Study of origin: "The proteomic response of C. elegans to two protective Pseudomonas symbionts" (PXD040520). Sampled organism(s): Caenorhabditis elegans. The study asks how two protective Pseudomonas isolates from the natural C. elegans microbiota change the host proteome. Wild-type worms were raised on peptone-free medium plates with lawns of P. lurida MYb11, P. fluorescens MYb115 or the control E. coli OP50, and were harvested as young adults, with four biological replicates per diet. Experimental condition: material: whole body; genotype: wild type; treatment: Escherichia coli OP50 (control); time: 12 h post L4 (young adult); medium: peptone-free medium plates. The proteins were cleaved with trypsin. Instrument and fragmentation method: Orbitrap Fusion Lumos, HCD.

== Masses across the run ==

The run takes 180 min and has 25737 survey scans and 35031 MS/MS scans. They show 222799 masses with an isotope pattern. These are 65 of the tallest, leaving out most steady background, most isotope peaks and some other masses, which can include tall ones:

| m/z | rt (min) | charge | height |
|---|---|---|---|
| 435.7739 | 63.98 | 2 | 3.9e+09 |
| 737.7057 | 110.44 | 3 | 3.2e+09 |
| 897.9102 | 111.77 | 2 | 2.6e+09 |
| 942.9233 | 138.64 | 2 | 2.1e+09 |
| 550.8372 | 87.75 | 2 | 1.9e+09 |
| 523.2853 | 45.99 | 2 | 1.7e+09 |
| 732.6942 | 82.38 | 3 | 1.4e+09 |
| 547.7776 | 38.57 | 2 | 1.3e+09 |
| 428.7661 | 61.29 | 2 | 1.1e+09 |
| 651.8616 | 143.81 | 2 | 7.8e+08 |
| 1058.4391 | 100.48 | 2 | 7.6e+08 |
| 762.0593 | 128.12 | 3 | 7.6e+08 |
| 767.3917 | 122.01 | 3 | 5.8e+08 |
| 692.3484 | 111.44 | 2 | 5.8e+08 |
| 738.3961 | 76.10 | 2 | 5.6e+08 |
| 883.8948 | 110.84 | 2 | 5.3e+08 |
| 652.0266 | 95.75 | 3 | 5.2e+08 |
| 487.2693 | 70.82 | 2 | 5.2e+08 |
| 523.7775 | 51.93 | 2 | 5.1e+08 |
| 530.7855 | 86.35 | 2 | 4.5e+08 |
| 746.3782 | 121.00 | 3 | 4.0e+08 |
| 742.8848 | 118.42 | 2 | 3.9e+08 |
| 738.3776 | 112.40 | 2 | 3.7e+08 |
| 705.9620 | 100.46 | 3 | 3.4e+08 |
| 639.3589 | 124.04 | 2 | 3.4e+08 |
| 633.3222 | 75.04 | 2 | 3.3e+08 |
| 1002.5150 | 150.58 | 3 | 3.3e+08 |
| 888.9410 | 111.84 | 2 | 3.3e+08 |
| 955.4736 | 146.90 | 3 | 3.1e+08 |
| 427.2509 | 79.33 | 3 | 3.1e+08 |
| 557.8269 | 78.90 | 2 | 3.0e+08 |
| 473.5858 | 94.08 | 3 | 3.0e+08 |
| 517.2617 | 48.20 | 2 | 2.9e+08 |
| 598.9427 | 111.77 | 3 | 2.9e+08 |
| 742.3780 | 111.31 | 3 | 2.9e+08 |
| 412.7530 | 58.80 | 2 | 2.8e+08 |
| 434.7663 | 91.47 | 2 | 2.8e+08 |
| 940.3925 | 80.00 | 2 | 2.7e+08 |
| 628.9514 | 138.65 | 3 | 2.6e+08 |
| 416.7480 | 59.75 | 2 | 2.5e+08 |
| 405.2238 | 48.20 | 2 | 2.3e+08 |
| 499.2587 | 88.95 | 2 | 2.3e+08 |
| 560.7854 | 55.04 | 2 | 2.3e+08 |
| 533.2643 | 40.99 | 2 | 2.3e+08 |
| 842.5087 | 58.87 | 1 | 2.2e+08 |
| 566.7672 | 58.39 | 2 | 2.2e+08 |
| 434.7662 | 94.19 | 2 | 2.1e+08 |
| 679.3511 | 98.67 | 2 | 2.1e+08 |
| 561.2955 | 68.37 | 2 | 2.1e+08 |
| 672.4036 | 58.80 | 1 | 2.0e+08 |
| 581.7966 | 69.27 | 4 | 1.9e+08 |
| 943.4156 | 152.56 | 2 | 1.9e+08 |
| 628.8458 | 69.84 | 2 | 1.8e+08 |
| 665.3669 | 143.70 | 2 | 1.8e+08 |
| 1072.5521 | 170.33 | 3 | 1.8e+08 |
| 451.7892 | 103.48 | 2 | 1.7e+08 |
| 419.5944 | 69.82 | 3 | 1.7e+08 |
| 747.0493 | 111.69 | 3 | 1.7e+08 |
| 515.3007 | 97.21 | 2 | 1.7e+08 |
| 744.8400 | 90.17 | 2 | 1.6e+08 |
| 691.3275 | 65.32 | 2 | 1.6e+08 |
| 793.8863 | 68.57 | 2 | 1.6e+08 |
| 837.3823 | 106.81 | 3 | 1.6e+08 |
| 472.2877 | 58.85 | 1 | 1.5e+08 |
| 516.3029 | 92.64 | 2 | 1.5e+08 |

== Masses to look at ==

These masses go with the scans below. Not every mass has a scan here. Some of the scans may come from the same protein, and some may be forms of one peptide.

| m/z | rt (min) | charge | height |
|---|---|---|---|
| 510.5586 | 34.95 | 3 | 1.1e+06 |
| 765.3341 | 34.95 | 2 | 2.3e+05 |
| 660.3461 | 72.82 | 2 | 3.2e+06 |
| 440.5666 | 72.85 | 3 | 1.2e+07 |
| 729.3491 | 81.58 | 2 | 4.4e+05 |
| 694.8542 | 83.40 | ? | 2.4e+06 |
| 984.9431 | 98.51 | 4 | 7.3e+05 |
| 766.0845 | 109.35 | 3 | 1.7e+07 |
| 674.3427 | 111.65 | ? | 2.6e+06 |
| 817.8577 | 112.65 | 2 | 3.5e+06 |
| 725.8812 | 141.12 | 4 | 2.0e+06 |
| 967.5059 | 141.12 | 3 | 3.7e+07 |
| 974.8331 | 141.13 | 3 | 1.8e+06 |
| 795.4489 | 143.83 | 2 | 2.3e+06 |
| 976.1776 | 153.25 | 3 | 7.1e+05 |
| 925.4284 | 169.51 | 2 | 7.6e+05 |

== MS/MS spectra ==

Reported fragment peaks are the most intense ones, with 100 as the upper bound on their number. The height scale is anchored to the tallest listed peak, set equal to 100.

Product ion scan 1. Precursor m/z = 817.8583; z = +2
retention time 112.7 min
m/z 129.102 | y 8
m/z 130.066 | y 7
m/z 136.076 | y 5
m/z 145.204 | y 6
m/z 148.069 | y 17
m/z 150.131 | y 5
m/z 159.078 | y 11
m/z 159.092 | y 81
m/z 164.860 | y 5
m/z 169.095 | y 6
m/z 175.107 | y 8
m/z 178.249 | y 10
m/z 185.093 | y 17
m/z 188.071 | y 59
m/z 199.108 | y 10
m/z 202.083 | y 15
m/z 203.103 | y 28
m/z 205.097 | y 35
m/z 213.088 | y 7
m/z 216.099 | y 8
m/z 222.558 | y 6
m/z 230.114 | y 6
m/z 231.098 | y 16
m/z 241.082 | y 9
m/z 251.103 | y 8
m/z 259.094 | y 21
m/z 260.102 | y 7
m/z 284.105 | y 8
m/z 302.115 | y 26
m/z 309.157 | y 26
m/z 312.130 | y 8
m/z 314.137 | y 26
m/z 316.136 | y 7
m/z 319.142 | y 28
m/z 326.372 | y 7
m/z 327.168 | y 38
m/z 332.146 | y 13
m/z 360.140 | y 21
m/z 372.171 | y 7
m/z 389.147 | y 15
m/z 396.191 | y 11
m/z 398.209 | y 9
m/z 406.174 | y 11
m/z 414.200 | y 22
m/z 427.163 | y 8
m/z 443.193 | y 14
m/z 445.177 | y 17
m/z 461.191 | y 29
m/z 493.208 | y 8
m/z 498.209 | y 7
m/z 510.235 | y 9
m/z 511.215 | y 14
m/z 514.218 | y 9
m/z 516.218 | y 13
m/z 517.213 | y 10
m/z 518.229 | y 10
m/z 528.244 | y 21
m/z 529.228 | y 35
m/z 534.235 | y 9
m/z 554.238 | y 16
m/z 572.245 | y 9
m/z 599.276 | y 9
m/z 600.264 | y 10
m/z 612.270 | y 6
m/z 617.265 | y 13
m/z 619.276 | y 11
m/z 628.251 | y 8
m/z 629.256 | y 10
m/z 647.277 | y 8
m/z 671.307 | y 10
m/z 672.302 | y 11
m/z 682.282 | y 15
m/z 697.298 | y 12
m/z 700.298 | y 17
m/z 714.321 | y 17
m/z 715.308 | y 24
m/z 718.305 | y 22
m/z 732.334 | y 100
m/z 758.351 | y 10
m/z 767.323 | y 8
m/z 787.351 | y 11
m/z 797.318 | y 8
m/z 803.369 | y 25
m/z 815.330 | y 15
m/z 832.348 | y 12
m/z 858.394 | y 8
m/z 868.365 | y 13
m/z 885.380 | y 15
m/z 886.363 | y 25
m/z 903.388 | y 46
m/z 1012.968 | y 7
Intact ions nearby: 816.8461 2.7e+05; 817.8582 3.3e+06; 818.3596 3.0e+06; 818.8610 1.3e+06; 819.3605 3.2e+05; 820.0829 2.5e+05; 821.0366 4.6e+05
Sequences that fit:
  TTEEWANAPTQSNW	0.99
Protein: Small ribosomal subunit protein uS2 (rps-0, P46769)
Peaks accounted for:
* 205.097 = y1
* 319.142 = y2
* 406.174 = y3
* 534.235 = y4
* 732.334 = y6
* 803.369 = y7
* 203.103 = b2
* 332.146 = b3
* 461.191 = b4
* 647.277 = b5
* 718.305 = b6
* 832.348 = b7
* 903.388 = b8
* 302.115 = y2-NH3
* 389.147 = y3-NH3
* 516.218 = y4-H2O
* 517.213 = y4-NH3
* 617.265 = y5-H2O
* 714.321 = y6-H2O
* 715.308 = y6-NH3
* 185.093 = b2-H2O
* 314.137 = b3-H2O
* 629.256 = b5-H2O
* 700.298 = b6-H2O
* 815.330 = b7-NH3
* 885.380 = b8-H2O
* 886.363 = b8-NH3
* 175.107 = a2
* 619.276 = a5
* 199.108 = internal-PT
* 202.083 = internal-SN
* 213.088 = internal-TE-H2O
* 216.099 = internal-QS
* 230.114 = internal-TQ
* 231.098 = internal-TE
* 241.082 = internal-EE-H2O
* 259.094 = internal-EE
* 309.157 = internal-PTQ-H2O
* 327.168 = internal-PTQ
* 360.140 = internal-TEE
* 372.171 = internal-WAN
* 414.200 = internal-PTQS
* 427.163 = internal-EEW-H2O
* 445.177 = internal-EEW
* 528.244 = internal-PTQSN
* 159.092 = imm(W)

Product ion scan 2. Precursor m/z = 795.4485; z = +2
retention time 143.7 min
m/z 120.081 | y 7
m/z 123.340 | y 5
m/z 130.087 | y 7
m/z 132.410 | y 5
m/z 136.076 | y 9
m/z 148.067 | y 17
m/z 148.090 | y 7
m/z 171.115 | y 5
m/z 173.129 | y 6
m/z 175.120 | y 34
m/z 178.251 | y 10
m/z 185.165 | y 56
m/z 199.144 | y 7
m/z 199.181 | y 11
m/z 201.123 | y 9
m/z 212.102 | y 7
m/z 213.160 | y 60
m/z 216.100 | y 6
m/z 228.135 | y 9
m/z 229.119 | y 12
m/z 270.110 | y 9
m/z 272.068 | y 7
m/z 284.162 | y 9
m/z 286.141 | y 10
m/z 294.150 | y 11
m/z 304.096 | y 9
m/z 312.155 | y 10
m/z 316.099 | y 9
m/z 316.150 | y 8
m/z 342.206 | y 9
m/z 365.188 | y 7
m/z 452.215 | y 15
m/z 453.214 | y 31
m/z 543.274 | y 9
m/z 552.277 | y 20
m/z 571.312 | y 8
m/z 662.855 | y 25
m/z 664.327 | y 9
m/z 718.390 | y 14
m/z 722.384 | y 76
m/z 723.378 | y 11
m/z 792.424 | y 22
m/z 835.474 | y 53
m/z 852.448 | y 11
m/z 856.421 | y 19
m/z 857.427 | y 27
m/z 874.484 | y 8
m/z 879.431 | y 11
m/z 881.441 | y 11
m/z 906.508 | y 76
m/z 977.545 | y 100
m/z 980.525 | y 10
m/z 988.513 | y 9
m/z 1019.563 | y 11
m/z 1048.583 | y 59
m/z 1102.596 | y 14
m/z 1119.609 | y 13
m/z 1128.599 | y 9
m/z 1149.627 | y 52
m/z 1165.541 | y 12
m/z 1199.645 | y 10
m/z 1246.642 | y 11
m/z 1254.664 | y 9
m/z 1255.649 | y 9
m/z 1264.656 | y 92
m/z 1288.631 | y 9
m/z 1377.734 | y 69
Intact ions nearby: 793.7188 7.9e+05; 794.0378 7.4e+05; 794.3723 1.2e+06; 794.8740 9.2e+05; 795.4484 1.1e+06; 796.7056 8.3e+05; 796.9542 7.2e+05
Sequences that fit:
  VLIDTAAALGLVYDR	0.99
Protein: Delta(9)-fatty-acid desaturase fat-6 (fat-6, G5EGN2)
Peaks accounted for:
* 175.120 = y1
* 453.214 = y3
* 552.277 = y4
* 722.384 = y6
* 835.474 = y7
* 906.508 = y8
* 977.545 = y9
* 1048.583 = y10
* 1149.627 = y11
* 1264.656 = y12
* 1377.734 = y13
* 213.160 = b2
* 1246.642 = y12-H2O
* 185.165 = a2
* 171.115 = internal-LG
* 201.123 = internal-ID-CO
* 229.119 = internal-ID
* 342.206 = internal-LID
* 136.076 = imm(Y)

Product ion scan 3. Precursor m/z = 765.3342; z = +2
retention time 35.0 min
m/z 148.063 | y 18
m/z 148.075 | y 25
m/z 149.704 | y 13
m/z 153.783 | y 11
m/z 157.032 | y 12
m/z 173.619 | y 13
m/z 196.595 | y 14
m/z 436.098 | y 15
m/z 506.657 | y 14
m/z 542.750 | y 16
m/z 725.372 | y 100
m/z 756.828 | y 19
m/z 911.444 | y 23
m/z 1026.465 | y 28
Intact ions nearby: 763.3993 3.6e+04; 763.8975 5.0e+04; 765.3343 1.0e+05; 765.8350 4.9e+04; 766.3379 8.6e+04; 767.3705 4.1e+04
Sequences that fit:
  WTDTDADPHNTTR	0.90
Protein: Delta(9)-fatty-acid desaturase fat-6 (fat-6, G5EGN2) (or a close relative)
Peaks accounted for:
* 725.372 = y6
* 911.444 = y8
* 1026.465 = y9
* 756.828 = precursor-NH3++

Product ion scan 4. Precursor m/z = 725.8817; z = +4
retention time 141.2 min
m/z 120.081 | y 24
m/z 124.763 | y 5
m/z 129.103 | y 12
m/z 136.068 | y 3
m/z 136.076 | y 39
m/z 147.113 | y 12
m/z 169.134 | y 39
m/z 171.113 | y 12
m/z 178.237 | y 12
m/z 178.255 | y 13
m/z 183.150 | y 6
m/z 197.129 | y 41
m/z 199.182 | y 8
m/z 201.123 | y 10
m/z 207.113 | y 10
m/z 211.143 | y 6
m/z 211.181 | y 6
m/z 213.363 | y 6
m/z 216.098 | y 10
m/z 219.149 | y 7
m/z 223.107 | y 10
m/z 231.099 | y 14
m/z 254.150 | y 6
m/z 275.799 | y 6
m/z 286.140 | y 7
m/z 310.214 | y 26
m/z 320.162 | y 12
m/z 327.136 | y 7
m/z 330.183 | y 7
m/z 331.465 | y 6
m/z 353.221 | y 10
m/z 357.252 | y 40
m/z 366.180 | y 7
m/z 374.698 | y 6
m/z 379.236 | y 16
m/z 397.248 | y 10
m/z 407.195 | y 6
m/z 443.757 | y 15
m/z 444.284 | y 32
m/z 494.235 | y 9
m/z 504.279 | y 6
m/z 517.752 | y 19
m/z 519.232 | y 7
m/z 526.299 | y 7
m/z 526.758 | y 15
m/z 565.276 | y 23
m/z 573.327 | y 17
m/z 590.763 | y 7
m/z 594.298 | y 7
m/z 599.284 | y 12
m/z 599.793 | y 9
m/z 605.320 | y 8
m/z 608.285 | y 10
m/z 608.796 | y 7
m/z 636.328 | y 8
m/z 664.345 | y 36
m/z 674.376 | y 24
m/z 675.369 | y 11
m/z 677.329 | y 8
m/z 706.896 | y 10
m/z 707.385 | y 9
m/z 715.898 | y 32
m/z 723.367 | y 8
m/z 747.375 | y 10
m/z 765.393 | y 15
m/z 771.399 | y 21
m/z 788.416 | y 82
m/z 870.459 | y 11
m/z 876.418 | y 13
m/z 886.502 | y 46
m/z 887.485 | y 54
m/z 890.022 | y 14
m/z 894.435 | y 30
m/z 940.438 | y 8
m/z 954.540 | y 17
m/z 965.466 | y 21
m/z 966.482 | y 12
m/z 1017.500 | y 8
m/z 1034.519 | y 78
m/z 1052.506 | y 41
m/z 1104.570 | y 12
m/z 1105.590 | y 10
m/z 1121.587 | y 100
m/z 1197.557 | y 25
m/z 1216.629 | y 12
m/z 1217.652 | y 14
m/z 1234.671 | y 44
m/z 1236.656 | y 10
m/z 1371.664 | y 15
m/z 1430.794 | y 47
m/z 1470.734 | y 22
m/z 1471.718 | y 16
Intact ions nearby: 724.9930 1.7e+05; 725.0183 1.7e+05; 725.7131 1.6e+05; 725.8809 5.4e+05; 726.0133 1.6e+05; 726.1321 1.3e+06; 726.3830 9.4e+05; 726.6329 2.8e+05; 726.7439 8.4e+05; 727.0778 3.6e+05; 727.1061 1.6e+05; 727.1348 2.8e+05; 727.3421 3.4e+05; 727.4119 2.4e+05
Sequences that fit:
  IDHQAVTEASYVGVPVISFVNTESPLK	0.99
Protein: Small ribosomal subunit protein uS2 (rps-0, P46769)
Peaks accounted for:
* 147.113 = y1
* 357.252 = y3
* 444.284 = y4
* 573.327 = y5
* 674.376 = y6
* 788.416 = y7
* 887.485 = y8
* 1121.587 = y10
* 1234.671 = y11
* 1430.794 = y13
* 715.898 = y13++
* 366.180 = b3
* 494.235 = b4
* 565.276 = b5
* 664.345 = b6
* 765.393 = b7
* 894.435 = b8
* 965.466 = b9
* 1052.506 = b10
* 526.758 = b10++
* 608.285 = b11++
* 1371.664 = b13
* 1470.734 = b14
* 129.103 = y1-H2O
* 771.399 = y7-NH3
* 870.459 = y8-NH3
* 1104.570 = y10-NH3
* 1217.652 = y11-NH3
* 706.896 = y13-H2O++
* 707.385 = y13-NH3++
* 747.375 = b7-H2O
* 876.418 = b8-H2O
* 517.752 = b10-H2O++
* 1197.557 = b11-H2O
* 599.284 = b11-H2O++
* 677.329 = b13-H2O++
* 201.123 = a2
* 169.134 = internal-VP-CO
* 171.113 = internal-AV
* 197.129 = internal-VP
* 216.098 = internal-NT
* 231.099 = internal-TE
* 254.150 = internal-GVP
* 310.214 = internal-PVI
* 320.162 = internal-YVG
* 353.221 = internal-VGVP
* 397.248 = internal-PVIS
* 407.195 = internal-SYVG
* 120.081 = imm(F)
* 136.076 = imm(Y)

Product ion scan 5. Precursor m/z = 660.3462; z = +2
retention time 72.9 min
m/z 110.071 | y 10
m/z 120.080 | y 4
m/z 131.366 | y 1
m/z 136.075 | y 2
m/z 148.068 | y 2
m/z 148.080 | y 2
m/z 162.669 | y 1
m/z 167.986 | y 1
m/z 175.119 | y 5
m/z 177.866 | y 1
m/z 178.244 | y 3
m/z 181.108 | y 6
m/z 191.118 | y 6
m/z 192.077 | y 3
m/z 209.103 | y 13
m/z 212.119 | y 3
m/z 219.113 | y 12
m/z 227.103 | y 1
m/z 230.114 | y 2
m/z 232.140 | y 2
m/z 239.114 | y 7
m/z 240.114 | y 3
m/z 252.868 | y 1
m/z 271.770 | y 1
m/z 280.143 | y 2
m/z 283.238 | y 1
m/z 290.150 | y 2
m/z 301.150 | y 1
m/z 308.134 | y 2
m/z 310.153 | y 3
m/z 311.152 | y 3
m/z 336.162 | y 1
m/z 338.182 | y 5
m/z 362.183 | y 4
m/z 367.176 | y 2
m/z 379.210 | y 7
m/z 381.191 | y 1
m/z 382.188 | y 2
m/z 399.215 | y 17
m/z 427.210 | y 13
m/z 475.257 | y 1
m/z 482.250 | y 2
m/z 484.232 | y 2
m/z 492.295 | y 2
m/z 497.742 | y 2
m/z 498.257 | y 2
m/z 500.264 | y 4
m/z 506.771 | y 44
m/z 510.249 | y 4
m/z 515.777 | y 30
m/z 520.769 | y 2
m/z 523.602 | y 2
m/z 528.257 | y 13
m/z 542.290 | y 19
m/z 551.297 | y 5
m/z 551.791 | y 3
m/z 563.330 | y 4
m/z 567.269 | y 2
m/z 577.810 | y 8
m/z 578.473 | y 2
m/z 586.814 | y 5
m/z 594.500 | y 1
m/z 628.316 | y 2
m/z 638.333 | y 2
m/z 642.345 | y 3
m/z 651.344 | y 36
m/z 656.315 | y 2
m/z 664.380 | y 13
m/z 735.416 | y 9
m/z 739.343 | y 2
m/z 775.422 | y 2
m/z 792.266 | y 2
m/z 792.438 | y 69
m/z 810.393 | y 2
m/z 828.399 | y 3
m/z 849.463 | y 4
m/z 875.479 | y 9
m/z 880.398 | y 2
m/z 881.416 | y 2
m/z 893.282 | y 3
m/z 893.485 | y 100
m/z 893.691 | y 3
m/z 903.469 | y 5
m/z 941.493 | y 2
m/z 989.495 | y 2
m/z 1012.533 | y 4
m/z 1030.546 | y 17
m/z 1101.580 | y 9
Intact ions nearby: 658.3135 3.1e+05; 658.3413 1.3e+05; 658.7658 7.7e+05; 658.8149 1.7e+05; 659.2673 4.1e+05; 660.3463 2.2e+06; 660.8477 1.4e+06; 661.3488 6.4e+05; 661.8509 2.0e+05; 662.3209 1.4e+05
Sequences that fit:
  FAAHTGATAIFGR	0.99
Protein: Small ribosomal subunit protein uS2 (rps-0, P46769)
Peaks accounted for:
* 175.119 = y1
* 232.140 = y2
* 379.210 = y3
* 492.295 = y4
* 563.330 = y5
* 664.380 = y6
* 735.416 = y7
* 792.438 = y8
* 893.485 = y9
* 1030.546 = y10
* 515.777 = y10++
* 1101.580 = y11
* 551.297 = y11++
* 586.814 = y12++
* 219.113 = b2
* 290.150 = b3
* 427.210 = b4
* 528.257 = b5
* 656.315 = b7
* 828.399 = b9
* 941.493 = b10
* 362.183 = y3-NH3
* 875.479 = y9-H2O
* 1012.533 = y10-H2O
* 506.771 = y10-H2O++
* 542.290 = y11-H2O++
* 577.810 = y12-H2O++
* 510.249 = b5-H2O
* 567.269 = b6-H2O
* 810.393 = b9-H2O
* 191.118 = a2
* 399.215 = a4
* 500.264 = a5
* 651.344 = precursor-H2O++
* 181.108 = internal-AH-CO
* 209.103 = internal-AH
* 230.114 = internal-TGA
* 239.114 = internal-HT
* 280.143 = internal-AAH
* 301.150 = internal-GATA
* 310.153 = internal-AHT
* 367.176 = internal-AHTG
* 381.191 = internal-AAHT
* 110.071 = imm(H)
* 120.080 = imm(F)

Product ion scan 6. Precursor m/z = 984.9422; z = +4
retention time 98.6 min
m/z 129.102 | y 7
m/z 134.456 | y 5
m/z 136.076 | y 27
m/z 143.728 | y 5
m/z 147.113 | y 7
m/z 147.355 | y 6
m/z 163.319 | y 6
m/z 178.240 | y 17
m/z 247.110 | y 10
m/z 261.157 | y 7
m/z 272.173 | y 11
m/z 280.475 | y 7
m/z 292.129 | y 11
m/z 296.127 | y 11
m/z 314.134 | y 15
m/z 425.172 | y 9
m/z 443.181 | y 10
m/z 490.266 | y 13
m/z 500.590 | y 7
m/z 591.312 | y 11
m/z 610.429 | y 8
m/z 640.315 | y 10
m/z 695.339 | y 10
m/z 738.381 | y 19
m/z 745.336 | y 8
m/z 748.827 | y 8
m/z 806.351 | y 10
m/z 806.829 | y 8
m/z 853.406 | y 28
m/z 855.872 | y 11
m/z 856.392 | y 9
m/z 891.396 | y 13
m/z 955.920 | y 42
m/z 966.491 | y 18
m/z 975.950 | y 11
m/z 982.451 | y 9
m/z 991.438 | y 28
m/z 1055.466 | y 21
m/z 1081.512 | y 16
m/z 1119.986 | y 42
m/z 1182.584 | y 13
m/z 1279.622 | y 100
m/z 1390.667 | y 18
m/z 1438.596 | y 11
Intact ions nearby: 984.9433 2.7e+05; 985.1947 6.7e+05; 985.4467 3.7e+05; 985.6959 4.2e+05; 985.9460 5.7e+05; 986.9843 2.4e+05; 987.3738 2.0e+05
Sequences that fit:
  DPTETEKEETGAHADVAEAQEYQQPTDIDFTTQGGK	0.99
Protein: Small ribosomal subunit protein uS2 (rps-0, P46769)
Peaks accounted for:
* 147.113 = y1
* 261.157 = y3
* 490.266 = y5
* 591.312 = y6
* 738.381 = y7
* 853.406 = y8
* 966.491 = y9
* 1081.512 = y10
* 1279.622 = y12
* 640.315 = y12++
* 314.134 = b3
* 443.181 = b4
* 748.827 = b14++
* 806.351 = b15++
* 855.872 = b16++
* 891.396 = b17++
* 955.920 = b18++
* 991.438 = b19++
* 1055.466 = b20++
* 1119.986 = b21++
* 129.102 = y1-H2O
* 1390.667 = y13-NH3
* 695.339 = y13-H2O++
* 296.127 = b3-H2O
* 425.172 = b4-H2O
* 292.129 = internal-YQ
* 136.076 = imm(Y)

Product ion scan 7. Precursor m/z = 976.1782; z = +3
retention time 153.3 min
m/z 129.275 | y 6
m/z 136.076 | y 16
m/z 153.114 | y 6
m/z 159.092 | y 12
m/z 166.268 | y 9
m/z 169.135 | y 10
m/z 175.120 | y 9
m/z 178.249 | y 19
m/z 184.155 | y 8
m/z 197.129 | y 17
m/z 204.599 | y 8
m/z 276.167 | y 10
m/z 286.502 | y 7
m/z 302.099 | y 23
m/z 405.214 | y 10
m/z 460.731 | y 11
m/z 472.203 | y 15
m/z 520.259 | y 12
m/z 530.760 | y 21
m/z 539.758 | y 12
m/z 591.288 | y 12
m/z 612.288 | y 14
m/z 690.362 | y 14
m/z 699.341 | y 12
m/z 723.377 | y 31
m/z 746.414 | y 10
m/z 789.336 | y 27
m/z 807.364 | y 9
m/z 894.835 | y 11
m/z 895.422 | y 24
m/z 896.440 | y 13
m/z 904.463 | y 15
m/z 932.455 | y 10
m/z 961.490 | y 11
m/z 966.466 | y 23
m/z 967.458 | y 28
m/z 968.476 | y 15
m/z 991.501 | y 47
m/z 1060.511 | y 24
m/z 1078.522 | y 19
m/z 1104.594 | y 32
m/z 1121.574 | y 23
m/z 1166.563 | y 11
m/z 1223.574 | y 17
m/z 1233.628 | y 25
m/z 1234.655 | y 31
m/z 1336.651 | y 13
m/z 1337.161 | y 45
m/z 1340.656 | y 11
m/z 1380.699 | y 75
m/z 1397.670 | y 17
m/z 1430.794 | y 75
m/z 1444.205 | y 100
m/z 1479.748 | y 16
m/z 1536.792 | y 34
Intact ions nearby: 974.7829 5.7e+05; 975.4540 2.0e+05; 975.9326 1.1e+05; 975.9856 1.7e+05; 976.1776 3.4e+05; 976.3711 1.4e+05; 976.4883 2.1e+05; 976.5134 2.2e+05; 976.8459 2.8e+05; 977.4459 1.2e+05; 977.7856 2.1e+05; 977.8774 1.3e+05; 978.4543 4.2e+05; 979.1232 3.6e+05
Sequences that fit:
  [+26.0157]-IDHQAVTEASYVGVPVISFVNTESPLK	0.35
  anything else	0.65
Protein: Small ribosomal subunit protein uS2 (rps-0, P46769), if the peptide is right
Peaks accounted for:
* 1121.574 = y10
* 1234.655 = y11
* 1430.794 = y13
* 520.259 = b4
* 591.288 = b5
* 690.362 = b6
* 460.731 = b8++
* 991.501 = b9
* 1078.522 = b10
* 539.758 = b10++
* 1340.656 = b12
* 1397.670 = b13
* 699.341 = b13++
* 1060.511 = b10-H2O
* 530.760 = b10-H2O++
* 1223.574 = b11-H2O
* 612.288 = b11-H2O++
* 1233.628 = b23-NH3++
* 136.076 = imm(Y)

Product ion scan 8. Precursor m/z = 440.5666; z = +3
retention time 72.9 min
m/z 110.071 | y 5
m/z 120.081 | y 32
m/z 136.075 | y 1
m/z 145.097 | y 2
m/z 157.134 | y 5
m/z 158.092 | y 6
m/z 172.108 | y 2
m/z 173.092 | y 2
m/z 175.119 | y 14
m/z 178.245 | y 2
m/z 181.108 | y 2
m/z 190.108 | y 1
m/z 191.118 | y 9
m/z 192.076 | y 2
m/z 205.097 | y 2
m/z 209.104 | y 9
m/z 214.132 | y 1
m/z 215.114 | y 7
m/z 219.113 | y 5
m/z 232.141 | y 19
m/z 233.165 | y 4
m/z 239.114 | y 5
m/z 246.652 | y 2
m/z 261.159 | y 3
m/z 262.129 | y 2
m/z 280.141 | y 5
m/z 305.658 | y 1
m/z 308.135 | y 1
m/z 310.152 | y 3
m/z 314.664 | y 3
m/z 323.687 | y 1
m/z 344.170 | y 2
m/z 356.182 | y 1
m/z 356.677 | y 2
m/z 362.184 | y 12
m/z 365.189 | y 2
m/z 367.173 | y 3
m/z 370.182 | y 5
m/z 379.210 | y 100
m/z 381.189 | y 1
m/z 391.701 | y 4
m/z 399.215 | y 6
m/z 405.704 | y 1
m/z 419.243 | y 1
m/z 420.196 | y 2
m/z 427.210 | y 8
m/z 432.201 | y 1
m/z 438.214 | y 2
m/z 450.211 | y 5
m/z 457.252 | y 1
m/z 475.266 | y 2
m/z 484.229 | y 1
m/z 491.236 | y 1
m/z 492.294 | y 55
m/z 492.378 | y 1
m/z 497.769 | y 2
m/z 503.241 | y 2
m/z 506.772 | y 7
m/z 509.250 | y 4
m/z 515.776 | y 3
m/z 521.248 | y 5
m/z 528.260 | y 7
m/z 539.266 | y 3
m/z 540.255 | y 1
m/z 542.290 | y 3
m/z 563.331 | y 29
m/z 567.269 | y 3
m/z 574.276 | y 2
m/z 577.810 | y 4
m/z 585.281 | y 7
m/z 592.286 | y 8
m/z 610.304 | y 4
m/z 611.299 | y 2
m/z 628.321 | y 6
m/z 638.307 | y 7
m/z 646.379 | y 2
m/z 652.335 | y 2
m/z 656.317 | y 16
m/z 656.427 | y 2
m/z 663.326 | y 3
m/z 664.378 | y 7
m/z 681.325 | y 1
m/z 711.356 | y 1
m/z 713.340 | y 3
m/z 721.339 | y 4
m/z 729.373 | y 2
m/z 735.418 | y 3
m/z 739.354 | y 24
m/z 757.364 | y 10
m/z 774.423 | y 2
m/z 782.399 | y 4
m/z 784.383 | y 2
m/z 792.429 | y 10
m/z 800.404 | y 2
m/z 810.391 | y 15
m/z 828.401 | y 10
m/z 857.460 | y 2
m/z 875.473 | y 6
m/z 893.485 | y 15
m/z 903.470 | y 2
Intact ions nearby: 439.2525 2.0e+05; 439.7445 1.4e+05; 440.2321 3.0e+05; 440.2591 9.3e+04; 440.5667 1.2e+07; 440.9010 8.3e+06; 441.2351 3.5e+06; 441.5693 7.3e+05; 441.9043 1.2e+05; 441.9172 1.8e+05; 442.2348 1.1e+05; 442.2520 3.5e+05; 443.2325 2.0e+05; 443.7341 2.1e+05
The same neutral mass as scan 5, at another charge and at about the same time. Recurring here: that scan's y2, y3, y4, y5, y6, y7, y9 and y10++.
Sequences that fit:
  FAAHTGATAIFGR	0.99
Protein: Small ribosomal subunit protein uS2 (rps-0, P46769)
Peaks accounted for:
* 175.119 = y1
* 232.141 = y2
* 379.210 = y3
* 190.108 = y3++
* 492.294 = y4
* 246.652 = y4++
* 563.331 = y5
* 664.378 = y6
* 735.418 = y7
* 893.485 = y9
* 515.776 = y10++
* 219.113 = b2
* 427.210 = b4
* 528.260 = b5
* 585.281 = b6
* 656.317 = b7
* 757.364 = b8
* 828.401 = b9
* 158.092 = y1-NH3
* 214.132 = y2-H2O
* 215.114 = y2-NH3
* 362.184 = y3-NH3
* 475.266 = y4-NH3
* 323.687 = y6-H2O++
* 774.423 = y8-H2O
* 875.473 = y9-H2O
* 506.772 = y10-H2O++
* 542.290 = y11-H2O++
* 577.810 = y12-H2O++
* 567.269 = b6-H2O
* 638.307 = b7-H2O
* 739.354 = b8-H2O
* 370.182 = b8-H2O++
* 810.391 = b9-H2O
* 191.118 = a2
* 399.215 = a4
* 628.321 = a7
* 729.373 = a8
* 800.404 = a9
* 145.097 = internal-AT-CO
* 173.092 = internal-AT
* 181.108 = internal-AH-CO
* 205.097 = internal-FG
* 209.104 = internal-AH
* 233.165 = internal-IF-CO
* 239.114 = internal-HT
* 261.159 = internal-IF
* 280.141 = internal-AAH
* 310.152 = internal-AHT
* 367.173 = internal-AHTG
* 381.189 = internal-AAHT
* 110.071 = imm(H)
* 120.081 = imm(F)

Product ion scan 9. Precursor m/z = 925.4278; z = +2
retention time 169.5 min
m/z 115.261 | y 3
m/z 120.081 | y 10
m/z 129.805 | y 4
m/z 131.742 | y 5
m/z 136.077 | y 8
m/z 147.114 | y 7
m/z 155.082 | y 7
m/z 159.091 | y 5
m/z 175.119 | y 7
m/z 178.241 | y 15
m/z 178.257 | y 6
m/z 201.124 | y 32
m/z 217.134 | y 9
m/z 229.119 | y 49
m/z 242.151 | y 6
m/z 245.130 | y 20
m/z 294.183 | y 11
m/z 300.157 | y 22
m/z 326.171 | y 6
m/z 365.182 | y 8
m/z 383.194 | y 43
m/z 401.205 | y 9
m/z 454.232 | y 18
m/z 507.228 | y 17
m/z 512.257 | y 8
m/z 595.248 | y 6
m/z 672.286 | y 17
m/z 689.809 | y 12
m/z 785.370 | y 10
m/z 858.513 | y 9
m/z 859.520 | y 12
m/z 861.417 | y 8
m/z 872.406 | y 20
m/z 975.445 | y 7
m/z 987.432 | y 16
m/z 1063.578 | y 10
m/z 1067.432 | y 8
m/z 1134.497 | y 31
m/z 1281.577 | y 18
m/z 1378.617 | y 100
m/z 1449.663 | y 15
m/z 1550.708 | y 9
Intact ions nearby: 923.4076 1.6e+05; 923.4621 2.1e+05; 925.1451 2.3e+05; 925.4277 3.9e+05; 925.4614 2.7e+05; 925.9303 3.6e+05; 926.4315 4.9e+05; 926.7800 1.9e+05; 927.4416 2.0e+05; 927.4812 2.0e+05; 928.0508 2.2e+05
Sequences that fit:
  DLATAPFFDSLC[+57.0215]SMFK	0.99
Protein: Probable delta-1-pyrroline-5-carboxylate synthase (alh-13, P54889)
Peaks accounted for:
* 147.114 = y1
* 294.183 = y2
* 512.257 = y4
* 672.286 = y5
* 785.370 = y6
* 872.406 = y7
* 987.432 = y8
* 1134.497 = y9
* 1281.577 = y10
* 1378.617 = y11
* 689.809 = y11++
* 1449.663 = y12
* 1550.708 = y13
* 229.119 = b2
* 300.157 = b3
* 401.205 = b4
* 383.194 = b4-H2O
* 454.232 = b5-H2O
* 201.124 = a2
* 217.134 = internal-PF-CO
* 245.130 = internal-PF
* 507.228 = internal-PFFD
* 120.081 = imm(F)

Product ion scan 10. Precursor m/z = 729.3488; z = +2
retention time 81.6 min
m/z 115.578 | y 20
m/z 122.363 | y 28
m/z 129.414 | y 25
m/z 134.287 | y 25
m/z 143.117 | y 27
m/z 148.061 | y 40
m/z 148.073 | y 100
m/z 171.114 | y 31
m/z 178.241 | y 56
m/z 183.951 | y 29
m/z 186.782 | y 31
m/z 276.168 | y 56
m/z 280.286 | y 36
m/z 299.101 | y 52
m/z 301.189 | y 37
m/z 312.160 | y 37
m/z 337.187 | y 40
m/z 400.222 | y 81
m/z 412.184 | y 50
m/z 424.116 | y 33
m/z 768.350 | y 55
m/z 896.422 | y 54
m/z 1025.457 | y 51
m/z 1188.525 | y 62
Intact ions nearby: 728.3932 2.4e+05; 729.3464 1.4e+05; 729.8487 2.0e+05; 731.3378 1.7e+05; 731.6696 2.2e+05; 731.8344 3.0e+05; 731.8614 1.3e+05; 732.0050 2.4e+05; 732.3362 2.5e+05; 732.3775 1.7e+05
Sequences that fit:
  GIVYEQEVDYSR	0.90
Protein: Uncharacterized protein (C01A2.2, Q9XVT7)
Peaks accounted for:
* 768.350 = y6
* 896.422 = y7
* 1025.457 = y8
* 1188.525 = y9
* 171.114 = b2
* 143.117 = a2

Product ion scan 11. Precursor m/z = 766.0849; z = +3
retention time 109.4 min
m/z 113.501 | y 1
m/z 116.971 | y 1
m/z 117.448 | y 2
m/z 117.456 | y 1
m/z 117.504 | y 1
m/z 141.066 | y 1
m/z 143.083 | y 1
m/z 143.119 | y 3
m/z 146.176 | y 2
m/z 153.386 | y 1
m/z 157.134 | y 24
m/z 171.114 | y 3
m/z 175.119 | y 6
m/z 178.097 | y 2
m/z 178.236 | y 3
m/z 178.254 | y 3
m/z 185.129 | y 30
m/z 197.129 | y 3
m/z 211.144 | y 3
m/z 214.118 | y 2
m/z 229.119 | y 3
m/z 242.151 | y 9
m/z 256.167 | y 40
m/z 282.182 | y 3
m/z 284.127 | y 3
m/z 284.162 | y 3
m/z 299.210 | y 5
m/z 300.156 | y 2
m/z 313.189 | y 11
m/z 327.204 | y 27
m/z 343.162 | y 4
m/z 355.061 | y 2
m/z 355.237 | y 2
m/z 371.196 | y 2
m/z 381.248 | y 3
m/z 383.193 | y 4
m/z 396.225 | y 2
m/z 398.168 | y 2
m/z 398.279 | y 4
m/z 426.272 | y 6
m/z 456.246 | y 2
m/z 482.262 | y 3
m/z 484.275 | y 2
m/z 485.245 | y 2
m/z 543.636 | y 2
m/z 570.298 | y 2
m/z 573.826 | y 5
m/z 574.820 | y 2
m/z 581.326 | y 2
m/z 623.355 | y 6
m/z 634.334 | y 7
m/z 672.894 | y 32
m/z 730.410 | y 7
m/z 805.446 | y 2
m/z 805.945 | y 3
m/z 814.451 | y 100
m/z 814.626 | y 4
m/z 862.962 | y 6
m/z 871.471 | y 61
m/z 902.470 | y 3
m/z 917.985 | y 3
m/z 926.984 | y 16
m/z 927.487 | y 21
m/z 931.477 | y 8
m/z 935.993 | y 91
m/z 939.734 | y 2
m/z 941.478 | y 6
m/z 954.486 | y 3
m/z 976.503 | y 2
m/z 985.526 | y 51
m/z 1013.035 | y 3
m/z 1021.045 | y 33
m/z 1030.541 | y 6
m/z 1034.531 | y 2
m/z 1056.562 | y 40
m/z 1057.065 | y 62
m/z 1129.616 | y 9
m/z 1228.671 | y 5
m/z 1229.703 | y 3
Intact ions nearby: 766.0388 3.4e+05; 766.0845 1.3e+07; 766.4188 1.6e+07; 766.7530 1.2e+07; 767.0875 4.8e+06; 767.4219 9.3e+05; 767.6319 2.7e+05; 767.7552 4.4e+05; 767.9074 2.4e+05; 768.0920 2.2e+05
Sequences that fit:
  AIAAVENPADVVVVSARPYAQR	0.99
Protein: Small ribosomal subunit protein uS2 (rps-0, P46769)
Peaks accounted for:
* 175.119 = y1
* 634.334 = y5
* 573.826 = y10++
* 623.355 = y11++
* 672.894 = y12++
* 730.410 = y13++
* 814.451 = y15++
* 871.471 = y16++
* 935.993 = y17++
* 985.526 = y18++
* 1021.045 = y19++
* 1056.562 = y20++
* 185.129 = b2
* 256.167 = b3
* 327.204 = b4
* 426.272 = b5
* 931.477 = y8-NH3
* 1030.541 = y9-NH3
* 1129.616 = y10-NH3
* 1228.671 = y11-NH3
* 805.446 = y15-H2O++
* 805.945 = y15-NH3++
* 862.962 = y16-NH3++
* 926.984 = y17-H2O++
* 927.487 = y17-NH3++
* 1034.531 = b11-NH3
* 157.134 = a2
* 299.210 = a4
* 398.279 = a5
* 143.083 = internal-AA
* 143.119 = internal-AV-CO
* 171.114 = internal-AV
* 229.119 = internal-VE
* 242.151 = internal-AAV
* 284.127 = internal-PAD
* 300.156 = internal-AVE
* 343.162 = internal-VEN
* 355.237 = internal-IAAV
* 371.196 = internal-AAVE
* 383.193 = internal-PADV
* 398.168 = internal-NPAD
* 482.262 = internal-PADVV
* 1057.065 = y20++ 13C

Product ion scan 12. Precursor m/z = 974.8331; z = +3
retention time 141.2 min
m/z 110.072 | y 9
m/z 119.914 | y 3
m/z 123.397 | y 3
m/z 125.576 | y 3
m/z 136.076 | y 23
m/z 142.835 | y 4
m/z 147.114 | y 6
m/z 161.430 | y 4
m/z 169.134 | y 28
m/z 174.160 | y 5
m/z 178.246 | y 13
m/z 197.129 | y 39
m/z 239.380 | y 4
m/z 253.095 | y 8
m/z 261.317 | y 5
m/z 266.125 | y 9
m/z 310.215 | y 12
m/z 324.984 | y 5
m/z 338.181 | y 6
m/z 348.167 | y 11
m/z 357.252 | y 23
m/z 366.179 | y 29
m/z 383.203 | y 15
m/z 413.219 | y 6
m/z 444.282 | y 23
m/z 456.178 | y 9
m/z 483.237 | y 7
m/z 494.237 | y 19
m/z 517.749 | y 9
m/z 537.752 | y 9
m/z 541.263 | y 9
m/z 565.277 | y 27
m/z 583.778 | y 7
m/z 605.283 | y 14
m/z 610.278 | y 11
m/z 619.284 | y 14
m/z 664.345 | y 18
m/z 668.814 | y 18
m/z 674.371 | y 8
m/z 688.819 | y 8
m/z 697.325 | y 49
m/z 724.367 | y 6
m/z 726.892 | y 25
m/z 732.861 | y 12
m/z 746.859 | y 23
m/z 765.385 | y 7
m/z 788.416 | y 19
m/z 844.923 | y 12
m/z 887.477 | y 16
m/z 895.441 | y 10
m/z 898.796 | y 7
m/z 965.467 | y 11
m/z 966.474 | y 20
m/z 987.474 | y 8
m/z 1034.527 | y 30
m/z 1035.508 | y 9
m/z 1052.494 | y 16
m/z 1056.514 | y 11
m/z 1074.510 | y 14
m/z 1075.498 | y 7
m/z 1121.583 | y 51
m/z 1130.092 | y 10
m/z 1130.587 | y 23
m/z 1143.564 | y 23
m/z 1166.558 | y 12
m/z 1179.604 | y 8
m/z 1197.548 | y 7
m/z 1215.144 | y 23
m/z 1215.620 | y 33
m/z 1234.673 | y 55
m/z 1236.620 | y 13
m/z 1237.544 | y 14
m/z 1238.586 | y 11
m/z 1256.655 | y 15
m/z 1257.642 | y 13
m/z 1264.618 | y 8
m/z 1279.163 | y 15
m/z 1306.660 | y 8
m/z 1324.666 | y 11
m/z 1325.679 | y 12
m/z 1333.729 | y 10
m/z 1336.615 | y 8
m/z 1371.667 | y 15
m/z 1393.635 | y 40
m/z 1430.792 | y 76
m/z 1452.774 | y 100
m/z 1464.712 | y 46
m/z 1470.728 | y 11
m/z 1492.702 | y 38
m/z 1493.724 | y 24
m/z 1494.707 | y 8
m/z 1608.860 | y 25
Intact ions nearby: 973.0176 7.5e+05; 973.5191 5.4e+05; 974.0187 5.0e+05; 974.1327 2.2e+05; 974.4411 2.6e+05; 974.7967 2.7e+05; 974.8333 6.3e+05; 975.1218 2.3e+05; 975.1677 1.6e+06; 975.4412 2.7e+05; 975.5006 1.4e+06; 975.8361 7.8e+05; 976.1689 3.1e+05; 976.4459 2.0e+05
Sequences that fit: unidentified

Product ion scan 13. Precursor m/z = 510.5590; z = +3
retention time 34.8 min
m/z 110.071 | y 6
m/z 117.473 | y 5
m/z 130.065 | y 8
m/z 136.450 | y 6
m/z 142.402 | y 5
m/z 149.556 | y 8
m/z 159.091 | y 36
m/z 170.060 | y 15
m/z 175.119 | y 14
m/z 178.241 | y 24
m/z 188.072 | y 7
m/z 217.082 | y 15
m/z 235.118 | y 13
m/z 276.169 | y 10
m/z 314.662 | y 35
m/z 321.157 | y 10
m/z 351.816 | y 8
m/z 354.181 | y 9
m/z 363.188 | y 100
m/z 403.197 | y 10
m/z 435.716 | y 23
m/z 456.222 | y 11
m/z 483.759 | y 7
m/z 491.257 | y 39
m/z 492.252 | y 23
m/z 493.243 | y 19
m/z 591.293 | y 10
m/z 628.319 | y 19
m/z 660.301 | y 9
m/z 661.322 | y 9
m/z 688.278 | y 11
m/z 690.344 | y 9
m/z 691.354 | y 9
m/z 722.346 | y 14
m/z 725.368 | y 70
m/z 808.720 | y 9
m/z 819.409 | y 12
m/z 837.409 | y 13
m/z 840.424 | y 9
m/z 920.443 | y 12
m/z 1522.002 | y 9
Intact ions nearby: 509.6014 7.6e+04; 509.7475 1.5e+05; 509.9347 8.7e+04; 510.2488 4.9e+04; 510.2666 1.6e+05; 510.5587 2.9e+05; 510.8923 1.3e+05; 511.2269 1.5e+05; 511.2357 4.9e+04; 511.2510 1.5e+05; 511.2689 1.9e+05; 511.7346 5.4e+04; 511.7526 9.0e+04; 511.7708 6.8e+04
Sequences that fit:
  WTDTDADPHNTTR	0.99
Protein: Delta(9)-fatty-acid desaturase fat-6 (fat-6, G5EGN2) (or a close relative)
Peaks accounted for:
* 175.119 = y1
* 276.169 = y2
* 491.257 = y4
* 628.319 = y5
* 314.662 = y5++
* 725.368 = y6
* 363.188 = y6++
* 456.222 = y8++
* 354.181 = y6-H2O++
* 217.082 = internal-TD
* 235.118 = internal-PH
* 110.071 = imm(H)
* 159.091 = imm(W)

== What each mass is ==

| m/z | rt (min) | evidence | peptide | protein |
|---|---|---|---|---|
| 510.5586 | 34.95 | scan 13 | WTDTDADPHNTTR | fat-6 (or a close relative) |
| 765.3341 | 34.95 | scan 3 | WTDTDADPHNTTR | fat-6 (or a close relative) |
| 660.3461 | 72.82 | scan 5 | FAAHTGATAIFGR | rps-0 |
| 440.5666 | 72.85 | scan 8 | FAAHTGATAIFGR | rps-0 |
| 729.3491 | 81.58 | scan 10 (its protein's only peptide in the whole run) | GIVYEQEVDYSR | C01A2.2 (rests on one peptide) |
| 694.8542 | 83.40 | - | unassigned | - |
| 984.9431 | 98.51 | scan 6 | DPTETEKEETGAHADVAEAQEYQQPTDIDFTTQGGK | rps-0 |
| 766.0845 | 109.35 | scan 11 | AIAAVENPADVVVVSARPYAQR | rps-0 |
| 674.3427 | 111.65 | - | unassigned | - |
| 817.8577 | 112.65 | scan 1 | TTEEWANAPTQSNW | rps-0 |
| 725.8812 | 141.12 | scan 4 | IDHQAVTEASYVGVPVISFVNTESPLK | rps-0 |
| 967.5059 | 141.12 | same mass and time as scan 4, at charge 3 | IDHQAVTEASYVGVPVISFVNTESPLK | rps-0 |
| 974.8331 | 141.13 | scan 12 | unassigned | - |
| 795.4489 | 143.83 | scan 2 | VLIDTAAALGLVYDR | fat-6 |
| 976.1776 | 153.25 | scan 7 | [+26.0157]-IDHQAVTEASYVGVPVISFVNTESPLK (only a guess) | rps-0, if the peptide is right |
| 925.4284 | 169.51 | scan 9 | DLATAPFFDSLC[+57.0215]SMFK | alh-13 |

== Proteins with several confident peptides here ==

- Scans 1, 4, 5, 6, 8 and 11: 5 peptides of Small ribosomal subunit protein uS2 (rps-0, P46769). These scans cover residues 64-85, 90-102, 129-155, 211-246 and 263-276 of its 276 residues. Scan 7 may belong here too.
- Scans 2, 3 and 13: 2 peptides of Delta(9)-fatty-acid desaturase fat-6 (fat-6, G5EGN2). These scans cover residues 140-152 and 299-313 of its 339 residues. 1 of the peptides could also come from a close relative.